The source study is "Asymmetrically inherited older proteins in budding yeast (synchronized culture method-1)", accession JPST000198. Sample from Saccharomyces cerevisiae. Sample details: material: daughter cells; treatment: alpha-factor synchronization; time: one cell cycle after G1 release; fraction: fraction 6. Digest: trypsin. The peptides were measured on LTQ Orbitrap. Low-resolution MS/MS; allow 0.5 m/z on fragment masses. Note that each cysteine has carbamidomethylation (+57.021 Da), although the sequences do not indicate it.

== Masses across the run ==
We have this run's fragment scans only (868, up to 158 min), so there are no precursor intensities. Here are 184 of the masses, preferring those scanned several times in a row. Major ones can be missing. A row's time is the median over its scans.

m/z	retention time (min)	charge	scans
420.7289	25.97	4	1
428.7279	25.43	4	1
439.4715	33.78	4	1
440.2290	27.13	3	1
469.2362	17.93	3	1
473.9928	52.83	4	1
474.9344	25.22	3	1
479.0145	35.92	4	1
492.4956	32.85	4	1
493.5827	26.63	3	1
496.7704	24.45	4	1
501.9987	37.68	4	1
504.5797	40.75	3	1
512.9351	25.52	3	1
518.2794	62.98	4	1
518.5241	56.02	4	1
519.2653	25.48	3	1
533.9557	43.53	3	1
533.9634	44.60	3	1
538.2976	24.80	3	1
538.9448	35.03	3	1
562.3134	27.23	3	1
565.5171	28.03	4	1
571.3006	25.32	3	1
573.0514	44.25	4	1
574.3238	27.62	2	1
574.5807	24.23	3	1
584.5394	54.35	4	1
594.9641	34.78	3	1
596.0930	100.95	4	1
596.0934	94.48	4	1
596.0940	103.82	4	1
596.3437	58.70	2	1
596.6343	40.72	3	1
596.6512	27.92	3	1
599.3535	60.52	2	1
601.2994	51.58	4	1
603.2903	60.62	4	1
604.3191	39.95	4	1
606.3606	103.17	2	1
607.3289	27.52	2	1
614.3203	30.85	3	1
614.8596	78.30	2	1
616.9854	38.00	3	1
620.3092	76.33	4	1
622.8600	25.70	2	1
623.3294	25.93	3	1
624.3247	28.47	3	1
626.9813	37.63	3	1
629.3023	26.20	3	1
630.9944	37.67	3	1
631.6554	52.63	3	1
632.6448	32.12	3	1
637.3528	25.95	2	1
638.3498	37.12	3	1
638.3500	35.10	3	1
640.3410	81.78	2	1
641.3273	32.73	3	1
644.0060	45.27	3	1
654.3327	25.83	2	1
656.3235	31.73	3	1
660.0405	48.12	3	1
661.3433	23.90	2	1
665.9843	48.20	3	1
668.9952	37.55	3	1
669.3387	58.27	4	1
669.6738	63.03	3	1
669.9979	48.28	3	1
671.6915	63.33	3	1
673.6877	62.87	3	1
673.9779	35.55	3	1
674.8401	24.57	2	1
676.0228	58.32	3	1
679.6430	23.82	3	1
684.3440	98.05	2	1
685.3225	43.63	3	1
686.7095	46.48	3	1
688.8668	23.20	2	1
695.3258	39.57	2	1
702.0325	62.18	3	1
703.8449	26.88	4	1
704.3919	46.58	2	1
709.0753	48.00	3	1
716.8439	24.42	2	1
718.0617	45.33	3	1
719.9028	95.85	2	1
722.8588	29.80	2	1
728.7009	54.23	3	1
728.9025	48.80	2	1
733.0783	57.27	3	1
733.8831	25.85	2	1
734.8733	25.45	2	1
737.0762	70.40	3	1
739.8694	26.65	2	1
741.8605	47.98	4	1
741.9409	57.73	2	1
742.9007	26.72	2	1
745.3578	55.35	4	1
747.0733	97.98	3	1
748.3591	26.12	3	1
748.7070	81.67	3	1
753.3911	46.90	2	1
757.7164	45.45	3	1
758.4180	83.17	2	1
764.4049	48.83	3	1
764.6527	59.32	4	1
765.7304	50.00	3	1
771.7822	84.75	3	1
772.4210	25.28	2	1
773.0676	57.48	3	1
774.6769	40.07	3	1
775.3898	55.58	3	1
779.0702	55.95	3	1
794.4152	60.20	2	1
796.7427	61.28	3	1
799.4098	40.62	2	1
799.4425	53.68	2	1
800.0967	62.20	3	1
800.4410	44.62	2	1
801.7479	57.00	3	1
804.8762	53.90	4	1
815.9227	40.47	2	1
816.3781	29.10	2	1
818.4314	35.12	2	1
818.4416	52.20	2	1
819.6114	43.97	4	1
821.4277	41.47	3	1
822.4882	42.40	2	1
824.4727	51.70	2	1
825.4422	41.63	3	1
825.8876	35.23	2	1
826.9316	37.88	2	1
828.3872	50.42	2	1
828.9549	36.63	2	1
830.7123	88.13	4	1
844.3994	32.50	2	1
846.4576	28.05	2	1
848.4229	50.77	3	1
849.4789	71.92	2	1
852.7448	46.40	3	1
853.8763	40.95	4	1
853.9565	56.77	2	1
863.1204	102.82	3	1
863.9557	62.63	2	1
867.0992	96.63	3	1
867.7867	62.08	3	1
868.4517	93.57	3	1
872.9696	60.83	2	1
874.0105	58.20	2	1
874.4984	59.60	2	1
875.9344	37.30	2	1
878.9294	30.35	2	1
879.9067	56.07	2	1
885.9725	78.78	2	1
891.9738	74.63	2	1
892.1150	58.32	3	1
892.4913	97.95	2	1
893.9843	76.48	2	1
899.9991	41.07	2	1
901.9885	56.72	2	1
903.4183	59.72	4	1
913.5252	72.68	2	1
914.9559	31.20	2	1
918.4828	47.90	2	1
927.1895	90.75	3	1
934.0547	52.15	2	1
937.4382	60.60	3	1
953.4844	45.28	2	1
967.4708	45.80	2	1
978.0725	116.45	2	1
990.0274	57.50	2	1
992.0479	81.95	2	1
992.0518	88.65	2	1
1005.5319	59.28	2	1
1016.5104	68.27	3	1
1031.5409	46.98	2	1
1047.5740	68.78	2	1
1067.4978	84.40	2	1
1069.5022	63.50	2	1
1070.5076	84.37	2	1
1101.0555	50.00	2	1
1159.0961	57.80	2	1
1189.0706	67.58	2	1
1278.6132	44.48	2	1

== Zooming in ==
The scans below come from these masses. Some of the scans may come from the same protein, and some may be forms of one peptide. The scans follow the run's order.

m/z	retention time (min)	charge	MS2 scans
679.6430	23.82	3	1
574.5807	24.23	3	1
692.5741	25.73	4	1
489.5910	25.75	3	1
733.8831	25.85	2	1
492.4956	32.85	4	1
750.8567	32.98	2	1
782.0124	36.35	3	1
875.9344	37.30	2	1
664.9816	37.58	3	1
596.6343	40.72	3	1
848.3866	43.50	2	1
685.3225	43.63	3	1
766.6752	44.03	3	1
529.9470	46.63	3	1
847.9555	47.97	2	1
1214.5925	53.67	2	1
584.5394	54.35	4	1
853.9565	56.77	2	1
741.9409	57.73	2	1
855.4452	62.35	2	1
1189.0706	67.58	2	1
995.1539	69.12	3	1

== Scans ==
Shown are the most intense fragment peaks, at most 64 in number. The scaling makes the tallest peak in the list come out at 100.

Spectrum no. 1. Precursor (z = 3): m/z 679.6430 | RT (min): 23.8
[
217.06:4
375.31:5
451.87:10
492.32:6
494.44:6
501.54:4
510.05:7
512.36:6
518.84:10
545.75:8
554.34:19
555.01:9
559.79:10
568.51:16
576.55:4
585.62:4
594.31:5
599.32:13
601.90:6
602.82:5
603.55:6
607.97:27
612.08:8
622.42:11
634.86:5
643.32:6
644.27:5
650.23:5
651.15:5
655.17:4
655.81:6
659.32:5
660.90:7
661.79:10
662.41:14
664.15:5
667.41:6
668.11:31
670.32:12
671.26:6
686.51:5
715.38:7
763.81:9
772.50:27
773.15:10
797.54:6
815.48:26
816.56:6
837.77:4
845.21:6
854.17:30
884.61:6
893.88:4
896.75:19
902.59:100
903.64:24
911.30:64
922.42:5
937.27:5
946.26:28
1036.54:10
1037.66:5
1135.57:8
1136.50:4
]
Likeliest peptide: SENYNADKNVSESSEHVK
Confidence: high
From: U1 small nuclear ribonucleoprotein component SNU71 (SNU71, P53207)
Identified fragments: 217.06 [b2], 451.87 [y8++], 492.32 [y9-H2O++], 501.54 [y9++], 512.36 [y4], 518.84 [b9++], 568.51 [b10++], 599.32 [y5], 607.97 [y16+++], 612.08 [b11++], 622.42 [y11++], 662.41 [b6-NH3], 686.51 [y6], 715.38 [y13++], 772.50 [y14++], 797.54 [y7-H2O], 815.48 [y7], 816.56 [y7 isotope], 854.17 [y15++], 896.75 [b16++], 902.59 [y8], 903.64 [y8 isotope], 911.30 [y16++], 922.42 [b8], 946.26 [b17++], 1036.54 [b9], 1037.66 [b9 isotope], 1135.57 [b10], 1136.50 [b10 isotope]

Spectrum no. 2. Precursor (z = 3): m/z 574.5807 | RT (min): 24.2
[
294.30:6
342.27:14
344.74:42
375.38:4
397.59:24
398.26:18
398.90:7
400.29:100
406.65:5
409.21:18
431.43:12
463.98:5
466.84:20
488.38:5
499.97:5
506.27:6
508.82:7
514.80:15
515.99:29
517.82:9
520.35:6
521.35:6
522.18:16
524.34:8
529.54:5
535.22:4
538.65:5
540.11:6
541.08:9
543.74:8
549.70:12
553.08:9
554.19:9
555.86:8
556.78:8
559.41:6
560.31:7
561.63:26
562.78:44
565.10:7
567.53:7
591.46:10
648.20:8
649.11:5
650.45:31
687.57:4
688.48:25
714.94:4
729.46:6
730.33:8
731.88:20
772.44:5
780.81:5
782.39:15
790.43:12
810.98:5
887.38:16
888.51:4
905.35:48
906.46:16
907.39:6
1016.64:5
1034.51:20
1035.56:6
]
Likeliest peptide: TGTYHDDDEPCHLR(+6)
Confidence: high
From: Probable electron transfer flavoprotein-ubiquinone oxidoreductase, mitochondrial (CIR2, Q08822)
Identified fragments: 294.30 [y2], 344.74 [y5++], 431.43 [y3], 466.84 [y7++], 517.82 [b9++], 522.18 [y12+++], 524.34 [y8++], 541.08 [y13+++], 560.31 [b5], 591.46 [y4], 650.45 [y10++], 688.48 [y5], 714.94 [b12++], 731.88 [y11++], 772.44 [b7-H2O], 782.39 [y12++], 790.43 [b7], 810.98 [y13++], 905.35 [b8], 906.46 [b8 isotope], 1034.51 [b9], 1035.56 [b9 isotope]

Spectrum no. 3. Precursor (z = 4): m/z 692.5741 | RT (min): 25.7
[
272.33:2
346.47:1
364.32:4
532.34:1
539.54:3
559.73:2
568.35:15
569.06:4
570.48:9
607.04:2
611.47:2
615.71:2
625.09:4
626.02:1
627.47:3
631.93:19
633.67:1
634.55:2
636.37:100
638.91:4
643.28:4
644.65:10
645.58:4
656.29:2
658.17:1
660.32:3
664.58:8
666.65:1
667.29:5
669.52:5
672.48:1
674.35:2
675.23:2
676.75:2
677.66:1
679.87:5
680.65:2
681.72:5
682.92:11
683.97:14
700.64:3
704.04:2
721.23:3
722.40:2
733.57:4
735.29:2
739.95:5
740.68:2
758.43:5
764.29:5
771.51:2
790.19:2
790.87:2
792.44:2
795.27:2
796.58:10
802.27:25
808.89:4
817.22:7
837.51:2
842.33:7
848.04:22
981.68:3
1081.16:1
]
Likeliest peptide: IIHNEDDNNSHVEDSQNHVNAIPR
Confidence: high
From: F-box protein YLR352W (YLR352W, Q06479)
Identified fragments: 364.32 [b3], 570.48 [y5], 636.37 [b11-H2O++], 644.65 [y17+++], 669.52 [y6], 682.92 [y18+++], 739.95 [y13++], 802.27 [y21+++], 837.51 [b7], 848.04 [y22+++], 981.68 [b17++]

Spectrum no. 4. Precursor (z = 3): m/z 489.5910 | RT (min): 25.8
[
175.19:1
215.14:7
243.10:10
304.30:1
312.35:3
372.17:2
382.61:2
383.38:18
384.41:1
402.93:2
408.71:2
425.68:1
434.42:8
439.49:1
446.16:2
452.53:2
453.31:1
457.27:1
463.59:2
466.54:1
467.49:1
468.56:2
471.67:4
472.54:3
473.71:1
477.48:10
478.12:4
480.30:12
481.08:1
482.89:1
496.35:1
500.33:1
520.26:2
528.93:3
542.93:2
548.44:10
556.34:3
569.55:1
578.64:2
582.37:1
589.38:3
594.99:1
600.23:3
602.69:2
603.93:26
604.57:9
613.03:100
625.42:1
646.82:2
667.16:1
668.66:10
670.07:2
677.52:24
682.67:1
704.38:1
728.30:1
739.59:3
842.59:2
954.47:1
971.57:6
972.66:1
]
Likeliest peptide: IEEIDKNEIAHR
Confidence: high
From: Protein interacting with Hsp90 1 (PIH1, P38768)
Identified fragments: 215.14 [a2], 243.10 [b2], 312.35 [y2], 372.17 [b3], 383.38 [y3], 384.41 [y3 isotope], 434.42 [y7++], 477.48 [b8-H2O++], 548.44 [y9++], 600.23 [b5], 603.93 [y10-H2O++], 613.03 [y10++], 646.82 [b11++], 668.66 [y11-H2O++], 677.52 [y11++], 739.59 [y6], 971.57 [b8], 972.66 [b8 isotope]

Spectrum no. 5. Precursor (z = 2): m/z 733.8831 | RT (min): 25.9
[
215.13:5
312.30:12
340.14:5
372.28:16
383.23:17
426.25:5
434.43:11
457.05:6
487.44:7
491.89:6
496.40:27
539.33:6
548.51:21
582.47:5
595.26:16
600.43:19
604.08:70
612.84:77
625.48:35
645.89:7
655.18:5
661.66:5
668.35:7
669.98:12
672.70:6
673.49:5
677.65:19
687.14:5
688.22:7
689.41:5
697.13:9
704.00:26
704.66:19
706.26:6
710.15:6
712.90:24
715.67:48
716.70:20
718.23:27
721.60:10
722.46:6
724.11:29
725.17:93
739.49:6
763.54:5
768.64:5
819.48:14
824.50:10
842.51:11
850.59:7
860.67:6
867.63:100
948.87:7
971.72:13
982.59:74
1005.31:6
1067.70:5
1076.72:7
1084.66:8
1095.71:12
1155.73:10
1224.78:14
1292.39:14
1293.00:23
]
Same neutral mass as scan 4, at another charge and at about the same time. Recurring here: scan 4's b8, y2, y3, y6, y7++, y9++, y10++ and y11++.
Likeliest peptide: IEEIDKNEIAHR
Confidence: high
From: Protein interacting with Hsp90 1 (PIH1, P38768)
Identified fragments: 215.13 [a2], 312.30 [y2], 372.28 [b3], 383.23 [y3], 434.43 [y7++], 491.89 [y8++], 496.40 [y4], 548.51 [y9++], 582.47 [b5-H2O], 600.43 [b5], 604.08 [y10-H2O++], 612.84 [y10++], 625.48 [y5], 677.65 [y11++], 721.60 [y6-H2O], 725.17 [precursor-H2O++], 739.49 [y6], 824.50 [b7-H2O], 842.51 [b7], 850.59 [y7-NH3], 867.63 [y7], 971.72 [b8], 982.59 [y8], 1067.70 [b9-NH3], 1084.66 [b9], 1095.71 [y9], 1155.73 [b10], 1224.78 [y10]

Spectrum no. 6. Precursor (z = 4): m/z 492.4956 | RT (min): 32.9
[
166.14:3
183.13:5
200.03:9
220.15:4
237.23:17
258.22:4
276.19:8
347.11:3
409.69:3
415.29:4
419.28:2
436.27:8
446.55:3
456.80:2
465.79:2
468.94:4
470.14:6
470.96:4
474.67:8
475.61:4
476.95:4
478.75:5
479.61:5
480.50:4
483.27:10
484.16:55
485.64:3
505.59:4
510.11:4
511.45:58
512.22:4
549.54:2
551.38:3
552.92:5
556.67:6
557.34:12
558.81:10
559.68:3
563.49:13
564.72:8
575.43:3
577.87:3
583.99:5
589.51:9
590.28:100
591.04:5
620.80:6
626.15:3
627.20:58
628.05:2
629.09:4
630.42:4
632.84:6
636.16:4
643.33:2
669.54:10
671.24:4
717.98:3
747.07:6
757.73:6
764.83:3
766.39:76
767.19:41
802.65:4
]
Likeliest peptide: AQVHPPPDSTLFHEEEK(+6)
Confidence: high
From: Tricalbin-3 (TCB3, Q03640)
Identified fragments: 200.03 [b2], 436.27 [b4], 511.45 [y13+++], 563.49 [y9++ or b11-H2O++], 590.28 [y15+++], 630.42 [b6], 669.54 [y11++], 766.39 [y13++]

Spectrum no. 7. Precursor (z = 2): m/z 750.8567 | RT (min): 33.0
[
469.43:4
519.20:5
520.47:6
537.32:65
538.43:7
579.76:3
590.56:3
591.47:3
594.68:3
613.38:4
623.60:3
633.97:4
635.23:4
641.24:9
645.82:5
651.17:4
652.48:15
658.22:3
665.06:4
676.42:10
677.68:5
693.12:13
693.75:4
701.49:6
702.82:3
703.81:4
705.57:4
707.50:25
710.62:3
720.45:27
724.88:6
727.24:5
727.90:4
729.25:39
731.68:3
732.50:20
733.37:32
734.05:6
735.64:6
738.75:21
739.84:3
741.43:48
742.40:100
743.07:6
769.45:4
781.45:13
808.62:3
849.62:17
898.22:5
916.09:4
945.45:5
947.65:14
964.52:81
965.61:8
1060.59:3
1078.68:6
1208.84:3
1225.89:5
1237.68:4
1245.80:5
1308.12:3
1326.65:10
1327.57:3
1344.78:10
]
Likeliest peptide: RVTSFEEDNFTR
Confidence: high
From: U3 small nucleolar ribonucleoprotein protein LCP5 (LCP5, P40079)
Identified fragments: 537.32 [y4], 538.43 [y4 isotope], 652.48 [y5], 720.45 [b6], 741.43 [precursor-H2O++], 781.45 [y6], 849.62 [b7], 947.65 [b8-NH3], 964.52 [b8], 965.61 [b8 isotope], 1060.59 [b9-H2O], 1078.68 [b9], 1326.65 [b11], 1327.57 [b11 isotope], 1344.78 [y11]

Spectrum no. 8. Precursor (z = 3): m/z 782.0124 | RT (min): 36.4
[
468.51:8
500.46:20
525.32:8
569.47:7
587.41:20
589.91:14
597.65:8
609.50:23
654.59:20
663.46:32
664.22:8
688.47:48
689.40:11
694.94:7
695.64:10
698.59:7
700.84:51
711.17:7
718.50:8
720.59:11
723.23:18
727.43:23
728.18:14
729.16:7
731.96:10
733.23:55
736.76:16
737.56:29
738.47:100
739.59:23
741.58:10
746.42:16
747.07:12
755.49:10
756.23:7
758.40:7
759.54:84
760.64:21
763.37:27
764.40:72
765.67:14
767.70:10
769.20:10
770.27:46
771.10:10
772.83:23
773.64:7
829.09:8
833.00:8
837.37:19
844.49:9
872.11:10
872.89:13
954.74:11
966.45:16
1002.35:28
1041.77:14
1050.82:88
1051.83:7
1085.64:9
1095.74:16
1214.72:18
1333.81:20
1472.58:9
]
Likeliest peptide: FPPNSHGDNDDEFIATSSTHR
Confidence: high
From: Protein SSD1 (SSD1, P24276)
Identified fragments: 500.46 [y4], 525.32 [b5-H2O], 569.47 [y5-H2O], 587.41 [y5], 589.91 [b11-H2O++], 654.59 [b12-H2O++], 663.46 [b12++], 688.47 [y6], 689.40 [y6 isotope], 700.84 [y19+++], 733.23 [y20+++], 737.56 [b7], 747.07 [y13++], 759.54 [y7], 760.64 [y7 isotope], 829.09 [b15++], 833.00 [y15++], 966.45 [b9 or b18++], 1002.35 [y18++], 1041.77 [y19-H2O++], 1050.82 [y19++], 1085.64 [b20++], 1472.58 [b13]

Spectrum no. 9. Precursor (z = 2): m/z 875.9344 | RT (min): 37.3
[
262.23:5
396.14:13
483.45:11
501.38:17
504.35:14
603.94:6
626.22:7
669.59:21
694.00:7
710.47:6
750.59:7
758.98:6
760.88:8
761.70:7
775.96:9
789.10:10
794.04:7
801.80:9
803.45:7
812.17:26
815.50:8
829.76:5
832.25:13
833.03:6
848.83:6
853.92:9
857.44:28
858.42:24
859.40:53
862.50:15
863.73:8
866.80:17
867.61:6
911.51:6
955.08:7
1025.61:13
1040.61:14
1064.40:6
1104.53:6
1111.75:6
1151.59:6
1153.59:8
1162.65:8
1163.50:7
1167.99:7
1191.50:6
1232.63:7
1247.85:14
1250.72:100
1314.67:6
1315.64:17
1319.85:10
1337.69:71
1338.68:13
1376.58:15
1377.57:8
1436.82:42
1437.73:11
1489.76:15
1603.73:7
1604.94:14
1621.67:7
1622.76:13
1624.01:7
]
Likeliest peptide: KWVSPQYTQEEIDK
Confidence: high
From: Apurinic-apyrimidinic endonuclease 1 (APN1, P22936)
Identified fragments: 262.23 [y2], 483.45 [b4-H2O], 501.38 [b4], 504.35 [y4], 669.59 [y11++], 812.17 [y13++], 862.50 [y7], 866.80 [precursor-H2O++], 1025.61 [y8], 1153.59 [y9], 1232.63 [y10-H2O], 1250.72 [y10], 1337.69 [y11], 1338.68 [y11 isotope], 1436.82 [y12], 1437.73 [y12 isotope], 1489.76 [b12], 1604.94 [b13], 1622.76 [y13]

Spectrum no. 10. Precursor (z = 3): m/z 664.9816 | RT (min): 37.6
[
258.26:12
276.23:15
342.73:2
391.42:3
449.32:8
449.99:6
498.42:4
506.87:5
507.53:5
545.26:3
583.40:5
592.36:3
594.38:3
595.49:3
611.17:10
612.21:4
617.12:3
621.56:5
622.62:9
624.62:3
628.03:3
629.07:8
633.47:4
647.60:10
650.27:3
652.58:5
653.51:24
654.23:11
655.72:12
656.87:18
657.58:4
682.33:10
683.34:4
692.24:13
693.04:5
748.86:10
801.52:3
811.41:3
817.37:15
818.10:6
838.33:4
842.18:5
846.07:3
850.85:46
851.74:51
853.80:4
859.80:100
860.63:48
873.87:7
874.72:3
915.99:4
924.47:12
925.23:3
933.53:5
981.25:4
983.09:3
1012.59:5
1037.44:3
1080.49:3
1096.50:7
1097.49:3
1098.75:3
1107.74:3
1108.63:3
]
Likeliest peptide: CSIHLAGLEDSQYKDEK
Confidence: high
From: Protein arginine N-methyltransferase 1 (HMT1, P38074)
Identified fragments: 276.23 [y2], 449.32 [y7++], 506.87 [y8++], 592.36 [b11++], 611.17 [b5], 612.21 [b5 isotope], 682.33 [y5 or b6], 692.24 [y12++], 748.86 [y13++], 817.37 [y14++], 850.85 [b15-H2O++ or b15-NH3++], 859.80 [b15++], 1012.59 [y8], 1096.50 [b10], 1097.49 [b10 isotope]

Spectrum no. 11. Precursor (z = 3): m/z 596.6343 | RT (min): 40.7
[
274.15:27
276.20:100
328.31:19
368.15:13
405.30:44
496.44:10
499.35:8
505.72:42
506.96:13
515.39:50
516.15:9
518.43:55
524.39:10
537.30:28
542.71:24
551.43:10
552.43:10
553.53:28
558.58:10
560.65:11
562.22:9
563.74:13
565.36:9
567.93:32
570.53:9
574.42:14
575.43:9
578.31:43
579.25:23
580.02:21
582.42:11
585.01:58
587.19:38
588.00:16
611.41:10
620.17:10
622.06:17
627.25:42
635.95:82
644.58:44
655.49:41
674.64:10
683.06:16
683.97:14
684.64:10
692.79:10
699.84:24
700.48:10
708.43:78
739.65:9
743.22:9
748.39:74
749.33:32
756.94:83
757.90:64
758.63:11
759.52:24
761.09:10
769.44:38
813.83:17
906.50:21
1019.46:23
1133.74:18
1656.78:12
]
Likeliest peptide: SGEVKEEFLNHIETR
Confidence: high
From: Protein BUR2 (BUR2, Q05949)
Identified fragments: 274.15 [b3], 276.20 [y2], 328.31 [y5++], 405.30 [y3], 505.72 [y12+++], 515.39 [y8++], 518.43 [y4], 558.58 [b10-H2O++], 635.95 [b11++], 644.58 [y10++], 655.49 [y5], 692.79 [b12++], 708.43 [y11++], 756.94 [b13++], 759.52 [b7], 769.44 [y6], 906.50 [b8], 1019.46 [b9], 1133.74 [b10]

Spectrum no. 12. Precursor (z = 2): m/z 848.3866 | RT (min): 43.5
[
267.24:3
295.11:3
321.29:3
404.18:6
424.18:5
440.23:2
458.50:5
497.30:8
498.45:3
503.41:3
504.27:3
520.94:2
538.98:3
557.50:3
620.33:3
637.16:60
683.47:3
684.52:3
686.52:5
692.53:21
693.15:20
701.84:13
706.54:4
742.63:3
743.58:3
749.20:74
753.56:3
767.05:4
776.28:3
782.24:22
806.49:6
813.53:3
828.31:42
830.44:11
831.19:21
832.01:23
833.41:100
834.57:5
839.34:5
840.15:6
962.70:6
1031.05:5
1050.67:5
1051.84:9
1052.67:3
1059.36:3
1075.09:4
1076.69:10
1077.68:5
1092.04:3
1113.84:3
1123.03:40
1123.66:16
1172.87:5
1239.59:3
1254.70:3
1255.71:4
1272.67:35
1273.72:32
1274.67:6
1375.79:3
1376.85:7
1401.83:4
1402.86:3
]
Likeliest peptide: YMEPVNEFEVHSSK
Confidence: high
From: Oxysterol-binding protein homolog 3 (OSH3, P38713)
Identified fragments: 267.24 [a2], 295.11 [b2], 321.29 [y3], 424.18 [b3], 440.23 [y4-H2O], 458.50 [y4], 503.41 [b4-H2O], 538.98 [y9++], 557.50 [y5], 620.33 [b5], 637.16 [y11++], 686.52 [y6], 692.53 [y12-H2O++], 706.54 [a6], 833.41 [y7], 834.57 [y7 isotope], 962.70 [y8], 1076.69 [y9], 1077.68 [y9 isotope], 1254.70 [y11-H2O], 1255.71 [y11-NH3], 1272.67 [y11], 1273.72 [y11 isotope], 1375.79 [b11], 1401.83 [y12], 1402.86 [y12 isotope]

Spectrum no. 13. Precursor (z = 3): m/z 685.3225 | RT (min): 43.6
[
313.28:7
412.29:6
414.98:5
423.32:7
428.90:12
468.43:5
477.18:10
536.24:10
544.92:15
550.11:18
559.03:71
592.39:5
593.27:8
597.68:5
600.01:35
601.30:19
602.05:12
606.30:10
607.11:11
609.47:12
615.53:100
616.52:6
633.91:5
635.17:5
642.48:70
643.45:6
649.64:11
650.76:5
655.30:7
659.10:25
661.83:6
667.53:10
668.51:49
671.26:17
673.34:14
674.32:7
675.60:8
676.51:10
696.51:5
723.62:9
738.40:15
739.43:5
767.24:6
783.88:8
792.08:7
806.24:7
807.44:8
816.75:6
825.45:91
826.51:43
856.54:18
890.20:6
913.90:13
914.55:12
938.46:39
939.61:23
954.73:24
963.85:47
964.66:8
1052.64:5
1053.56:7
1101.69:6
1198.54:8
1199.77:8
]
Likeliest peptide: KVTDHDCPYISESVFEK
Confidence: high
From: tRNA (guanosine(18)-2'-O)-methyltransferase (TRM3, Q07527)
Identified fragments: 423.32 [y3], 428.90 [b7++], 477.18 [b8++], 544.92 [b14+++], 559.03 [b9++], 592.39 [y5-NH3], 600.01 [y10++], 606.30 [b10-H2O++], 609.47 [y5], 615.53 [b10++], 659.10 [b11++], 696.51 [b6], 723.62 [b12++], 738.40 [y6], 739.43 [y6 isotope], 806.24 [y13++], 807.44 [y7-H2O or b14-H2O++], 816.75 [b14++], 825.45 [y7], 826.51 [y7 isotope], 856.54 [b7], 890.20 [b15++], 913.90 [y15++], 938.46 [y8], 939.61 [y8 isotope], 954.73 [b16++ or y16-H2O++], 963.85 [y16++], 1101.69 [y9], 1198.54 [y10]

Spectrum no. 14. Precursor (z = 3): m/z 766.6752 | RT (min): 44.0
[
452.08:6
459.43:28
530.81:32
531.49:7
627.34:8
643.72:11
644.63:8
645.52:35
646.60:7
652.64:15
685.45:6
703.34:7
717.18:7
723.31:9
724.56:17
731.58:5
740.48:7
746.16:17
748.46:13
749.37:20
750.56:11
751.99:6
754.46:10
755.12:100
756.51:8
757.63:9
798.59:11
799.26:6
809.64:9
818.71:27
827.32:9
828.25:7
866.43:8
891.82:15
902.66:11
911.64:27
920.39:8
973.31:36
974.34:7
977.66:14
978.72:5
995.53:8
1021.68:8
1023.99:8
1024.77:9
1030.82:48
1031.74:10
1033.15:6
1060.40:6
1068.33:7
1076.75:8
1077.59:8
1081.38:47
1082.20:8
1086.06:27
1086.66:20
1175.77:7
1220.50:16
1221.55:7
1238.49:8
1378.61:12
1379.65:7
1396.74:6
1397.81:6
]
Likeliest peptide: HTDYWYEQDSAKEWPQSK
Confidence: high
From: DNA-directed RNA polymerase II subunit RPB3 (RPB3, P16370)
Identified fragments: 452.08 [y7++], 459.43 [y4], 530.81 [y9++], 645.52 [y5], 646.60 [y5 isotope], 652.64 [y11++], 685.45 [b5-H2O], 703.34 [b5], 717.18 [y12++], 756.51 [y6-H2O], 757.63 [y6-NH3], 798.59 [y13++], 818.71 [b13-H2O++], 827.32 [b13++], 866.43 [b6], 891.82 [y14++], 902.66 [y7], 911.64 [b14-H2O++], 973.31 [y15++], 977.66 [b7-H2O], 978.72 [b7-H2O isotope], 995.53 [b7], 1030.82 [y16++], 1033.15 [b16++], 1076.75 [b17++], 1081.38 [y17++], 1175.77 [y10], 1238.49 [b9], 1378.61 [b11-H2O], 1379.65 [b11-H2O isotope], 1396.74 [b11], 1397.81 [b11 isotope]

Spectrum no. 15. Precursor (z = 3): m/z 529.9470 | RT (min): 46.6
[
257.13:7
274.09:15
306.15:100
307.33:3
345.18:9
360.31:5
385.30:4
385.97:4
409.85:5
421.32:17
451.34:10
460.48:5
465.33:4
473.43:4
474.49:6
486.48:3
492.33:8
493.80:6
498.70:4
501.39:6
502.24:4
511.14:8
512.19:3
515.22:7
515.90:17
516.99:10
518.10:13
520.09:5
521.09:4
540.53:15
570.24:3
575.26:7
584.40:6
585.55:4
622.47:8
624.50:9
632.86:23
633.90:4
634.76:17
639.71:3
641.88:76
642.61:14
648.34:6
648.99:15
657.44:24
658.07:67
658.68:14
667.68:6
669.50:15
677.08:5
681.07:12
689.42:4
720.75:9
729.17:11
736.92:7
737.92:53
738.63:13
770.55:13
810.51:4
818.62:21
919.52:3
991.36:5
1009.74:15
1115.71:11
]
Likeliest peptide: ICAK(+6)PLETELDMR(+6)
Confidence: high
From: ADP-ribosylation factor guanine nucleotide-exchange factor SEC7 (SEC7, P11075)
Identified fragments: 345.18 [b3 or b6++], 385.97 [y6++], 409.85 [b7++], 451.34 [b8-H2O++ or a4], 460.48 [b8++], 515.90 [b9-H2O++], 540.53 [y4], 622.47 [y10++], 648.99 [y11-H2O++], 658.07 [y11++], 669.50 [y5], 689.42 [b6], 729.17 [y12-H2O++], 737.92 [y12++], 770.55 [y6], 818.62 [b7], 919.52 [b8]

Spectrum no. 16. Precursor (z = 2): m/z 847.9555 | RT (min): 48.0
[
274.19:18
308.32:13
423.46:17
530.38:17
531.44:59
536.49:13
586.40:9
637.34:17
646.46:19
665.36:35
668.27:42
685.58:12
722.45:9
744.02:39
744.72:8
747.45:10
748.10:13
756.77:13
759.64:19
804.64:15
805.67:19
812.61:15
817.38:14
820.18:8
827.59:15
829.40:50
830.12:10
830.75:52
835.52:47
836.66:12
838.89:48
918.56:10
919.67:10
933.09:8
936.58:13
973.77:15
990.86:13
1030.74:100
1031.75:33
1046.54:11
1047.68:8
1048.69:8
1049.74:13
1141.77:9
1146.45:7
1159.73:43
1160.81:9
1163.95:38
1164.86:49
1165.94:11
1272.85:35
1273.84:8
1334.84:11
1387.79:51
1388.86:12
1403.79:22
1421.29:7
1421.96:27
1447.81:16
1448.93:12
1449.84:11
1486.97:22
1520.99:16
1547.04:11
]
Likeliest peptide: AHVDLEGLTLDKEVR
Confidence: high
From: Argininosuccinate synthase (ARG1, P22768)
Identified fragments: 274.19 [y2], 308.32 [b3], 423.46 [b4], 531.44 [y4], 536.49 [b5], 637.34 [a6 or y11++], 646.46 [y5], 665.36 [b6], 722.45 [b7], 744.02 [y13++], 759.64 [y6], 812.61 [y14++], 835.52 [b8], 836.66 [b8 isotope], 838.89 [precursor-H2O++], 918.56 [b9-H2O], 936.58 [b9], 973.77 [y8], 1030.74 [y9], 1031.75 [y9 isotope], 1049.74 [b10], 1141.77 [y10-H2O], 1146.45 [b11-H2O], 1159.73 [y10], 1160.81 [y10 isotope], 1164.86 [b11], 1165.94 [b11 isotope], 1272.85 [y11], 1273.84 [y11 isotope], 1387.79 [y12], 1388.86 [y12 isotope], 1403.79 [b13-H2O], 1421.96 [b13], 1486.97 [y13], 1520.99 [b14]

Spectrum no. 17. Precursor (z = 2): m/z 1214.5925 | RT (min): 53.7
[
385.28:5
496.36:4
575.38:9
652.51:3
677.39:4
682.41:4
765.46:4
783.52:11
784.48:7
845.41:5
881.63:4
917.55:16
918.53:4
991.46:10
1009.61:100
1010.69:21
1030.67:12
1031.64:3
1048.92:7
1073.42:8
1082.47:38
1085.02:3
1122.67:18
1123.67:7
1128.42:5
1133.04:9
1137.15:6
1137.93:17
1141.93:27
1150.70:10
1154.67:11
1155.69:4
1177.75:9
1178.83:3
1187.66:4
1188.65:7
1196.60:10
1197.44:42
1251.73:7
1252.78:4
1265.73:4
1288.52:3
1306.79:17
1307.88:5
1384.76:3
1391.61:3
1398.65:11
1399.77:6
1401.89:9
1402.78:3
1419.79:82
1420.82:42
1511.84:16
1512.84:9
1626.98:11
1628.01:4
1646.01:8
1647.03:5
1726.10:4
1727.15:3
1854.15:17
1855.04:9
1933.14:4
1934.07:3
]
Likeliest peptide: HQHGDKVDIFEIPETGEYSVK
Confidence: high
From: Fatty acid synthase subunit alpha (FAS2, P19097)
Identified fragments: 385.28 [b3-H2O], 496.36 [y4], 575.38 [b5], 682.41 [y6], 765.46 [y7-H2O], 783.52 [y7], 917.55 [b8], 918.53 [b8 isotope], 1009.61 [y9], 1010.69 [y9 isotope], 1030.67 [b9], 1031.64 [b9 isotope], 1082.47 [y19++], 1122.67 [y10], 1123.67 [y10 isotope], 1137.15 [y20-H2O++], 1141.93 [b20++], 1177.75 [b10], 1178.83 [b10 isotope], 1251.73 [y11], 1252.78 [y11 isotope], 1306.79 [b11], 1307.88 [b11 isotope], 1398.65 [y12], 1399.77 [y12 isotope], 1401.89 [b12-H2O], 1419.79 [b12], 1420.82 [b12 isotope], 1511.84 [y13], 1512.84 [y13 isotope], 1626.98 [y14], 1646.01 [b14], 1647.03 [b14 isotope], 1726.10 [y15], 1727.15 [y15 isotope], 1854.15 [y16], 1855.04 [y16 isotope], 1933.14 [b17], 1934.07 [b17 isotope]

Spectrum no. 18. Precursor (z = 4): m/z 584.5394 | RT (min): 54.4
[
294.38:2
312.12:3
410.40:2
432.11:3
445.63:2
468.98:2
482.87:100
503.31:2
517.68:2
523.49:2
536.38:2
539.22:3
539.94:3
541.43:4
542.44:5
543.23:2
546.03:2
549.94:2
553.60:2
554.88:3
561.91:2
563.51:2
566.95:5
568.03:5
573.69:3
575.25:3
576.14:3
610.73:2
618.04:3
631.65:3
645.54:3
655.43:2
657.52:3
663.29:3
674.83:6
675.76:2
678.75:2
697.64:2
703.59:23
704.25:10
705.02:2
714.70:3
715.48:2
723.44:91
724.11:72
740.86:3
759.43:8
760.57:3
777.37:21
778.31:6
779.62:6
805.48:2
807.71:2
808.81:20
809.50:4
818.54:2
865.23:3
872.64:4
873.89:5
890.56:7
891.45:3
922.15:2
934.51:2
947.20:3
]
Likeliest peptide: VQSEYLGIPEEGPFKADHYR
Confidence: high
From: Adenosylhomocysteinase (SAH1, P39954)
Identified fragments: 482.87 [y12+++], 674.83 [y11++], 703.59 [y18+++], 723.44 [y12++], 777.37 [b7], 778.31 [b7 isotope], 808.81 [y14++], 890.56 [b8], 891.45 [b8 isotope]

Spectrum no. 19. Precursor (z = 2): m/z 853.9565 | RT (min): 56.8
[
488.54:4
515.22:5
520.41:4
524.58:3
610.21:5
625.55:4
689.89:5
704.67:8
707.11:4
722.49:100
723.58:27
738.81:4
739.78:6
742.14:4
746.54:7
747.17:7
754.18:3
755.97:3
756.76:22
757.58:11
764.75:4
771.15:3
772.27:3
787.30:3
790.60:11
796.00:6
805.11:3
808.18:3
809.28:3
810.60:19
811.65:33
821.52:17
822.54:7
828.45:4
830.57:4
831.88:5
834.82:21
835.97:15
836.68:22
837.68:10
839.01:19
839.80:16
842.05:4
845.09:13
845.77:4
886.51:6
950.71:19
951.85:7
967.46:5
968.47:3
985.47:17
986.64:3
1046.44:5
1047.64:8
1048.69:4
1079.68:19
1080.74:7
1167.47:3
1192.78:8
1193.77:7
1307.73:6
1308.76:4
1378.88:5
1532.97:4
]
Likeliest peptide: SQIADLEEVPHTIVR
Confidence: high
From: Nicotinamide/nicotinic acid mononucleotide adenylyltransferase 2 (NMA2, P53204)
Identified fragments: 488.54 [y4], 515.22 [b5], 625.55 [y5], 722.49 [y6], 723.58 [y6 isotope], 746.54 [y13++], 810.60 [y14++], 821.52 [y7], 822.54 [y7 isotope], 845.09 [precursor-H2O++], 886.51 [b8], 950.71 [y8], 951.85 [y8 isotope], 967.46 [b9-H2O], 985.47 [b9], 986.64 [b9 isotope], 1079.68 [y9], 1080.74 [y9 isotope], 1192.78 [y10], 1193.77 [y10 isotope], 1307.73 [y11], 1308.76 [y11 isotope], 1378.88 [y12], 1532.97 [b14]

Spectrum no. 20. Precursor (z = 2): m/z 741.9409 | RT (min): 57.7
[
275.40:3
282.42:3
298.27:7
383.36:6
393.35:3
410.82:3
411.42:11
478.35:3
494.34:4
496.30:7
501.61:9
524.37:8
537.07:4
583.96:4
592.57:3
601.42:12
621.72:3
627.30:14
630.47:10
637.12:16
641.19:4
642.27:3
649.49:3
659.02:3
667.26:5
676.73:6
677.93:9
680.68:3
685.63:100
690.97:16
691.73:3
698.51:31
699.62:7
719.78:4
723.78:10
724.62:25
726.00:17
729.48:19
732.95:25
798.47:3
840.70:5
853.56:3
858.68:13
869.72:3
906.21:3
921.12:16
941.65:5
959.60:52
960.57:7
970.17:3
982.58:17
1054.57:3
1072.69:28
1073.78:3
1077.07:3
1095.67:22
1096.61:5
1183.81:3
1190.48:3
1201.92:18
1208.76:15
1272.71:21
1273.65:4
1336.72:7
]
Likeliest peptide: LPAEITEVELLKK
Confidence: high
From: C-1-tetrahydrofolate synthase, mitochondrial (MIS1, P09440)
Identified fragments: 275.40 [y2], 383.36 [a4], 393.35 [b4-H2O], 411.42 [b4], 496.30 [a5], 501.61 [y4], 524.37 [b5], 537.07 [y9++], 601.42 [y10++], 630.47 [y5], 637.12 [y11++], 685.63 [y12++], 729.48 [y6], 732.95 [precursor-H2O++], 853.56 [b8], 858.68 [y7], 941.65 [y8-H2O], 959.60 [y8], 960.57 [y8 isotope], 982.58 [b9], 1072.69 [y9], 1073.78 [y9 isotope], 1095.67 [b10], 1096.61 [b10 isotope], 1183.81 [y10-H2O], 1201.92 [y10], 1208.76 [b11], 1272.71 [y11], 1273.65 [y11 isotope], 1336.72 [b12]

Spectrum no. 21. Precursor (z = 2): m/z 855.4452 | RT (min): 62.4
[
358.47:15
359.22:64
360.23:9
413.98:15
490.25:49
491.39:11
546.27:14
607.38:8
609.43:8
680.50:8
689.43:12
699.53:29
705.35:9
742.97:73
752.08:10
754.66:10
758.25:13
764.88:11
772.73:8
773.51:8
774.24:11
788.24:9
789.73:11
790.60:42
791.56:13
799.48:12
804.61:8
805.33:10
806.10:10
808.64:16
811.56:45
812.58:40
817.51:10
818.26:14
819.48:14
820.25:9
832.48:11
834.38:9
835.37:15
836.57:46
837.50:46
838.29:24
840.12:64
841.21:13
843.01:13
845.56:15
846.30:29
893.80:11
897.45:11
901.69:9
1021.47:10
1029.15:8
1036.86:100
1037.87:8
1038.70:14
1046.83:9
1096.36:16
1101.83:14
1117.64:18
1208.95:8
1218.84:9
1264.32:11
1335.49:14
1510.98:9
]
Likeliest peptide: KAEYTSELVNEWIK
Confidence: fairly high
From: Ribosome quality control complex subunit 2 (RQC2, Q12532)
Identified fragments: 680.50 [b6], 689.43 [y5], 773.51 [b13-H2O++], 788.24 [y6], 846.30 [precursor-H2O++], 901.69 [y7], 1021.47 [b9], 1117.64 [y9], 1218.84 [y10], 1510.98 [y12]

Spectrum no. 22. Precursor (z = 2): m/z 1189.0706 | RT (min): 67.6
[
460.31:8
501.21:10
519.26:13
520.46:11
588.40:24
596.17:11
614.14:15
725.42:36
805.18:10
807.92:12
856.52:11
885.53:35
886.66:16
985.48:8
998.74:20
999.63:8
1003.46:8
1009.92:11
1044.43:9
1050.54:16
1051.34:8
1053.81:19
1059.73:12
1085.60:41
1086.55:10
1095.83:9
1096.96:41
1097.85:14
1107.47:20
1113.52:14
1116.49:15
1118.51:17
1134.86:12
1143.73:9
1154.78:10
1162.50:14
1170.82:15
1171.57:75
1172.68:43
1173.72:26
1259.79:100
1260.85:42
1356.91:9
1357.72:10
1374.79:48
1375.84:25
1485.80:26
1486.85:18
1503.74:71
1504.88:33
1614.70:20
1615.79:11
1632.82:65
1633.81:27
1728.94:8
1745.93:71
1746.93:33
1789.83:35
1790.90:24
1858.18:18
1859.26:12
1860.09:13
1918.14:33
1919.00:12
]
Likeliest peptide: ALSSCILEEDSSSLCHGASLLK
Confidence: high
From: ADP-ribosylation factor guanine nucleotide-exchange factor SEC7 (SEC7, P11075)
Identified fragments: 460.31 [y4], 501.21 [b5-H2O], 519.26 [b5], 588.40 [y6], 725.42 [y7], 807.92 [y15-H2O++], 856.52 [b8-H2O], 885.53 [y8], 886.66 [y8 isotope], 985.48 [b9-H2O], 998.74 [y9], 999.63 [y9 isotope], 1003.46 [b9], 1053.81 [y19++], 1059.73 [b20++], 1085.60 [y10], 1086.55 [y10 isotope], 1096.96 [y20++], 1118.51 [b10], 1172.68 [y11], 1173.72 [y11 isotope], 1259.79 [y12], 1260.85 [y12 isotope], 1357.72 [y13-NH3], 1374.79 [y13], 1375.84 [y13 isotope], 1485.80 [y14-H2O], 1486.85 [y14-H2O isotope], 1503.74 [y14], 1504.88 [y14 isotope], 1632.82 [y15], 1633.81 [y15 isotope], 1728.94 [y16-NH3], 1745.93 [y16], 1746.93 [y16 isotope], 1789.83 [b16], 1790.90 [b16 isotope]

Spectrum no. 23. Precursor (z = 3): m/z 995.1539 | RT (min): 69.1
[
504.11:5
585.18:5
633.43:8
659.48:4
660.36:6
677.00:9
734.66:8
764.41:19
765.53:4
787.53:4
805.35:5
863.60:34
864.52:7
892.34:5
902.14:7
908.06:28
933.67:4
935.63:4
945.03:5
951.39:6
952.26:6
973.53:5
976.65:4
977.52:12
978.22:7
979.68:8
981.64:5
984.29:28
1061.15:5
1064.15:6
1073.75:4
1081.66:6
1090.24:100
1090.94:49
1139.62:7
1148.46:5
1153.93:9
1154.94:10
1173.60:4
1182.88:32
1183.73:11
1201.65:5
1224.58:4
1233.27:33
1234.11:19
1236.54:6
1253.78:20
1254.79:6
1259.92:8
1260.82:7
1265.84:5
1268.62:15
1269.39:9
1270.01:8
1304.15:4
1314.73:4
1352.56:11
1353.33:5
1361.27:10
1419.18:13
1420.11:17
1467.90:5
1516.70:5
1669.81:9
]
Likeliest peptide: YVNAATGKPAPMISDDVYNIVMENKDK
Confidence: high
From: Ribonucleoside-diphosphate reductase large chain 1 (RNR1, P21524)
Identified fragments: 633.43 [y5], 659.48 [b7-H2O], 660.36 [b7-NH3], 677.00 [y11++], 734.66 [y12++], 764.41 [y6], 765.53 [y6 isotope], 787.53 [b8-H2O], 805.35 [b8], 863.60 [y7], 864.52 [y7 isotope], 908.06 [y25+++], 973.53 [b10], 976.65 [y8], 1061.15 [b20++], 1090.24 [y19++], 1090.94 [y9], 1153.93 [y20++], 1182.88 [y21++], 1201.65 [b12], 1233.27 [y22++], 1253.78 [y10], 1254.79 [y10 isotope], 1259.92 [y23-H2O++], 1268.62 [y23++], 1304.15 [y24++], 1314.73 [b13], 1361.27 [y25++], 1419.18 [b26++], 1467.90 [y12], 1516.70 [b15], 1669.81 [y14]

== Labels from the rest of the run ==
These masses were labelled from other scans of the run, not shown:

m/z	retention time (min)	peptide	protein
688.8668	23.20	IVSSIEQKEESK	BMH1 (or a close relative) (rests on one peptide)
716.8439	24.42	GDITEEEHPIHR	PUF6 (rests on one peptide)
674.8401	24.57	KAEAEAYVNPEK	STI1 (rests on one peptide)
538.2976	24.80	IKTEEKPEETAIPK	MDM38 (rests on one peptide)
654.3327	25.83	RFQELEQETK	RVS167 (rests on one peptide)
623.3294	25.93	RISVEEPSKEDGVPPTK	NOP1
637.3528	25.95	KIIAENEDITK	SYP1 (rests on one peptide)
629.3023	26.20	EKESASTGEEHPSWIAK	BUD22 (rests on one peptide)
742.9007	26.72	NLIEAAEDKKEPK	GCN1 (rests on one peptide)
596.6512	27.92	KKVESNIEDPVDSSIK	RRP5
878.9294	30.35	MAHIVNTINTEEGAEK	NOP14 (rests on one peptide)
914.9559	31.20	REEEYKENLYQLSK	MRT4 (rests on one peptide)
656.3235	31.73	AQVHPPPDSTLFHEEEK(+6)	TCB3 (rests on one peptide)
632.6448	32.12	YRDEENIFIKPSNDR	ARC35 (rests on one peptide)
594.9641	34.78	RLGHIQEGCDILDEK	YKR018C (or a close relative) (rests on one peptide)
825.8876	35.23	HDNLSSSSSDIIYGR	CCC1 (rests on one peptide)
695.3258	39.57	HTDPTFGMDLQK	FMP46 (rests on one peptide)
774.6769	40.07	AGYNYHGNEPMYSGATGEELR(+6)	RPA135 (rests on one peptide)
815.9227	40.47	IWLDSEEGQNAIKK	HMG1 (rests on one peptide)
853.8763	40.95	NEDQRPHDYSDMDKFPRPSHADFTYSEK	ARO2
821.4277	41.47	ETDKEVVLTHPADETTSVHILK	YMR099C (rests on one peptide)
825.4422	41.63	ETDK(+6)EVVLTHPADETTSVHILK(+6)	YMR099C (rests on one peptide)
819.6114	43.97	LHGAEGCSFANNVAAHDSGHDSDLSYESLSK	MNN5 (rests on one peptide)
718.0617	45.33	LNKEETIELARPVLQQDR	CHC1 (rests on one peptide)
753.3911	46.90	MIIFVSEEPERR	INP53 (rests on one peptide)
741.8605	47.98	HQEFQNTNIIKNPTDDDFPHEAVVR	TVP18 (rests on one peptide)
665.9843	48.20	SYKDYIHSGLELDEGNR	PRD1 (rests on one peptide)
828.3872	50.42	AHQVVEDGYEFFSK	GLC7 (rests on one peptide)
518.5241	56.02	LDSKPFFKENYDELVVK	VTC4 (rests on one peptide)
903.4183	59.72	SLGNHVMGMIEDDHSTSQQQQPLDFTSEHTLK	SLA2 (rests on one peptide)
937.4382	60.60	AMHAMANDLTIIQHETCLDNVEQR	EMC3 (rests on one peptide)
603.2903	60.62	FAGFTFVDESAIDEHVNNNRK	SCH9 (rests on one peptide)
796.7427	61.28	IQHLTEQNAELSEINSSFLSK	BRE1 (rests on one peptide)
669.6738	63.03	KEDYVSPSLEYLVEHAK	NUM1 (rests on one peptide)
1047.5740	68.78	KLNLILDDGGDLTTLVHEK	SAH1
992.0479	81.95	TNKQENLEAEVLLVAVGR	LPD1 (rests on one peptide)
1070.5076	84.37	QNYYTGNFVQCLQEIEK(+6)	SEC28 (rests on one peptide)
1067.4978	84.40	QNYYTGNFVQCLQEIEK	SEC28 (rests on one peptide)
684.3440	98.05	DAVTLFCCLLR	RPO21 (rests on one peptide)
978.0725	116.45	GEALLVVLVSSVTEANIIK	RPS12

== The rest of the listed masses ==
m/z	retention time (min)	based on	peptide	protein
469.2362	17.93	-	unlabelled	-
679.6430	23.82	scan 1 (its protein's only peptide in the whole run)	SENYNADKNVSESSEHVK	SNU71 (rests on one peptide)
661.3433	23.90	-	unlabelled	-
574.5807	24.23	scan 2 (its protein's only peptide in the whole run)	TGTYHDDDEPCHLR(+6)	CIR2 (rests on one peptide)
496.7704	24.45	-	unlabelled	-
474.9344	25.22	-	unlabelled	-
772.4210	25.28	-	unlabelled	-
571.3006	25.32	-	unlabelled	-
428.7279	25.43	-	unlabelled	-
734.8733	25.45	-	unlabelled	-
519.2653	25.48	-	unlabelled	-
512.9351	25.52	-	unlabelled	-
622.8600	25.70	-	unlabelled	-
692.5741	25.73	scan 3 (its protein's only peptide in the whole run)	IIHNEDDNNSHVEDSQNHVNAIPR	YLR352W (rests on one peptide)
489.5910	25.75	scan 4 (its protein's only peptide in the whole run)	IEEIDKNEIAHR	PIH1 (rests on one peptide)
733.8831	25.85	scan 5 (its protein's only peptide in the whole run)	IEEIDKNEIAHR	PIH1 (rests on one peptide)
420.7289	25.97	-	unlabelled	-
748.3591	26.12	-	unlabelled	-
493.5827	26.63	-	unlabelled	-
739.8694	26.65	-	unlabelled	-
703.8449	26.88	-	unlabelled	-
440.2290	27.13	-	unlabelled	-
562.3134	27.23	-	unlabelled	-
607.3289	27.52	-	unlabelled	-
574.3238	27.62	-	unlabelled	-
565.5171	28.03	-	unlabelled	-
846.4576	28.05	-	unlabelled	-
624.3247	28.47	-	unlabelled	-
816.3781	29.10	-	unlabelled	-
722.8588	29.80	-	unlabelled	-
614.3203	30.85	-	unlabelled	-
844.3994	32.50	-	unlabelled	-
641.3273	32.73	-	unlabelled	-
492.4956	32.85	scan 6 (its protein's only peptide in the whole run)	AQVHPPPDSTLFHEEEK(+6)	TCB3 (rests on one peptide)
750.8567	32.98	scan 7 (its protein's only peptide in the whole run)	RVTSFEEDNFTR	LCP5 (rests on one peptide)
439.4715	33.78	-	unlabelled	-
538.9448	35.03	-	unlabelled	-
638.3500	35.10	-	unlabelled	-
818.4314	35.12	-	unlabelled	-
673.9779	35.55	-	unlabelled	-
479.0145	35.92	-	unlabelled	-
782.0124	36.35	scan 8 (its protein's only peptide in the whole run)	FPPNSHGDNDDEFIATSSTHR	SSD1 (rests on one peptide)
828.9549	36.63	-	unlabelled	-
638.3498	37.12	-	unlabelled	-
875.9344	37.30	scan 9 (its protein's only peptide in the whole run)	KWVSPQYTQEEIDK	APN1 (rests on one peptide)
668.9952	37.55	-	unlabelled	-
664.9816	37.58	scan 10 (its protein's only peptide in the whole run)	CSIHLAGLEDSQYKDEK	HMT1 (rests on one peptide)
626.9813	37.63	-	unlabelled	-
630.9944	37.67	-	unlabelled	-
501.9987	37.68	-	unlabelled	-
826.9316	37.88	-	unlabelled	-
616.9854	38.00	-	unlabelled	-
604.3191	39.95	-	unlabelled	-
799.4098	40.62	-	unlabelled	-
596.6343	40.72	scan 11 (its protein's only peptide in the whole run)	SGEVKEEFLNHIETR	BUR2 (rests on one peptide)
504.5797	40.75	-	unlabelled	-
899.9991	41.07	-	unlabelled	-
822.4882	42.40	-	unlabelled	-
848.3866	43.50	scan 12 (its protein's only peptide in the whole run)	YMEPVNEFEVHSSK	OSH3 (rests on one peptide)
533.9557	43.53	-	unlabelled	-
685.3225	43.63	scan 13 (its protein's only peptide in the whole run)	KVTDHDCPYISESVFEK	TRM3 (rests on one peptide)
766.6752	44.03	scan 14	HTDYWYEQDSAKEWPQSK	RPB3
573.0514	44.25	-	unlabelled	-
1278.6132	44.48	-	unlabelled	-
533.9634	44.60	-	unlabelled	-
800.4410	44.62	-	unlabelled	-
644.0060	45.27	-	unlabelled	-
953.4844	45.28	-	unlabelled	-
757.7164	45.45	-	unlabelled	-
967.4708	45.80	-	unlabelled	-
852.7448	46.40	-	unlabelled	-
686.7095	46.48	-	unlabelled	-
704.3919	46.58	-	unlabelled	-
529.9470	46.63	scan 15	ICAK(+6)PLETELDMR(+6)	SEC7
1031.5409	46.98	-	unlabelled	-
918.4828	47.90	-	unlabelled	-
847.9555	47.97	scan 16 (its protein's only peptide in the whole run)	AHVDLEGLTLDKEVR	ARG1 (rests on one peptide)
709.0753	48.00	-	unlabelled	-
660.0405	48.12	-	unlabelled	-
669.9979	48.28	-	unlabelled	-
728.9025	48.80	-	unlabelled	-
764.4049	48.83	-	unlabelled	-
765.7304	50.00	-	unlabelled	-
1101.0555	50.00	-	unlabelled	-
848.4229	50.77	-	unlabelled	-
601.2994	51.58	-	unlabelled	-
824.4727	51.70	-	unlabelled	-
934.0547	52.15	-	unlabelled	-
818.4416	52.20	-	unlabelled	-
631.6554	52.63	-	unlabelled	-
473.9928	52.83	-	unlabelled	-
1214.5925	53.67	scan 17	HQHGDKVDIFEIPETGEYSVK	FAS2
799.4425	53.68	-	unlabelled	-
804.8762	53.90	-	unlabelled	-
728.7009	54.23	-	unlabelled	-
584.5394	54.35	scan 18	VQSEYLGIPEEGPFKADHYR	SAH1
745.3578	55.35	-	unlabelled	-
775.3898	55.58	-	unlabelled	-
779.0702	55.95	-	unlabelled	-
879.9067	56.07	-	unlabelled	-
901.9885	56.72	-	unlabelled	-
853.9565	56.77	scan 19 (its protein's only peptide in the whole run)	SQIADLEEVPHTIVR	NMA2 (rests on one peptide)
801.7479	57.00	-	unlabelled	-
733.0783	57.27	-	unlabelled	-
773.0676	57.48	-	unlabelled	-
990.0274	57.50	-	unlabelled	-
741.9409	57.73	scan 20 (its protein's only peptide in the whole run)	LPAEITEVELLKK	MIS1 (rests on one peptide)
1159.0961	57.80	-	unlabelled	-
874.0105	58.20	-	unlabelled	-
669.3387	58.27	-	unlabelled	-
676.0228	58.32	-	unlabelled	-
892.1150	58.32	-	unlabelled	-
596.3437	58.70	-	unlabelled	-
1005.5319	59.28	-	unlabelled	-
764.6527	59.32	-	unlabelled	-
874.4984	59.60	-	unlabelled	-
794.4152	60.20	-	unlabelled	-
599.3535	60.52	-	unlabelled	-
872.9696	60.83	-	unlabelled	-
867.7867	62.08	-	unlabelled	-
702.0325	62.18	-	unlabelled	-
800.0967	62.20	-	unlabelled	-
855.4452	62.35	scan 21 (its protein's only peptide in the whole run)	KAEYTSELVNEWIK	RQC2 (rests on one peptide)
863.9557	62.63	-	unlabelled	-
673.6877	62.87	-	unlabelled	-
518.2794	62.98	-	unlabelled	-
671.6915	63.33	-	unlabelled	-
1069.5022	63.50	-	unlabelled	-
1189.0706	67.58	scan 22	ALSSCILEEDSSSLCHGASLLK	SEC7
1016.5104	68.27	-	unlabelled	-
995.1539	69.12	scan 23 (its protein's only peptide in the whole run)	YVNAATGKPAPMISDDVYNIVMENKDK	RNR1 (rests on one peptide)
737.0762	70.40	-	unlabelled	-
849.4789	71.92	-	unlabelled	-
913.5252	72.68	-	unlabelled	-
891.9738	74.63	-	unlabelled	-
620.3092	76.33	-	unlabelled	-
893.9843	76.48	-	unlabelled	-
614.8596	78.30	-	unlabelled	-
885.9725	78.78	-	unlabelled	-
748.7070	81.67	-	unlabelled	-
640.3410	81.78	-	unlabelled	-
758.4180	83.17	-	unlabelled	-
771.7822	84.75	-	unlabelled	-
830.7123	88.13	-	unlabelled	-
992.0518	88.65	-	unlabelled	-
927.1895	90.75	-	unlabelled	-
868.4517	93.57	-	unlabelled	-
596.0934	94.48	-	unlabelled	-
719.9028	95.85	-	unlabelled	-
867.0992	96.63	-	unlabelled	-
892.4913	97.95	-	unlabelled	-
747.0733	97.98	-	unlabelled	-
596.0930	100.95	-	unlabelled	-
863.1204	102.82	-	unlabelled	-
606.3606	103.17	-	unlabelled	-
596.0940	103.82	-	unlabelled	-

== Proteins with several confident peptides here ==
- Scans 15 and 22: 2 peptides of ADP-ribosylation factor guanine nucleotide-exchange factor SEC7 (SEC7, P11075). These scans cover residues 369-390 and 510-522 of its 2009 residues.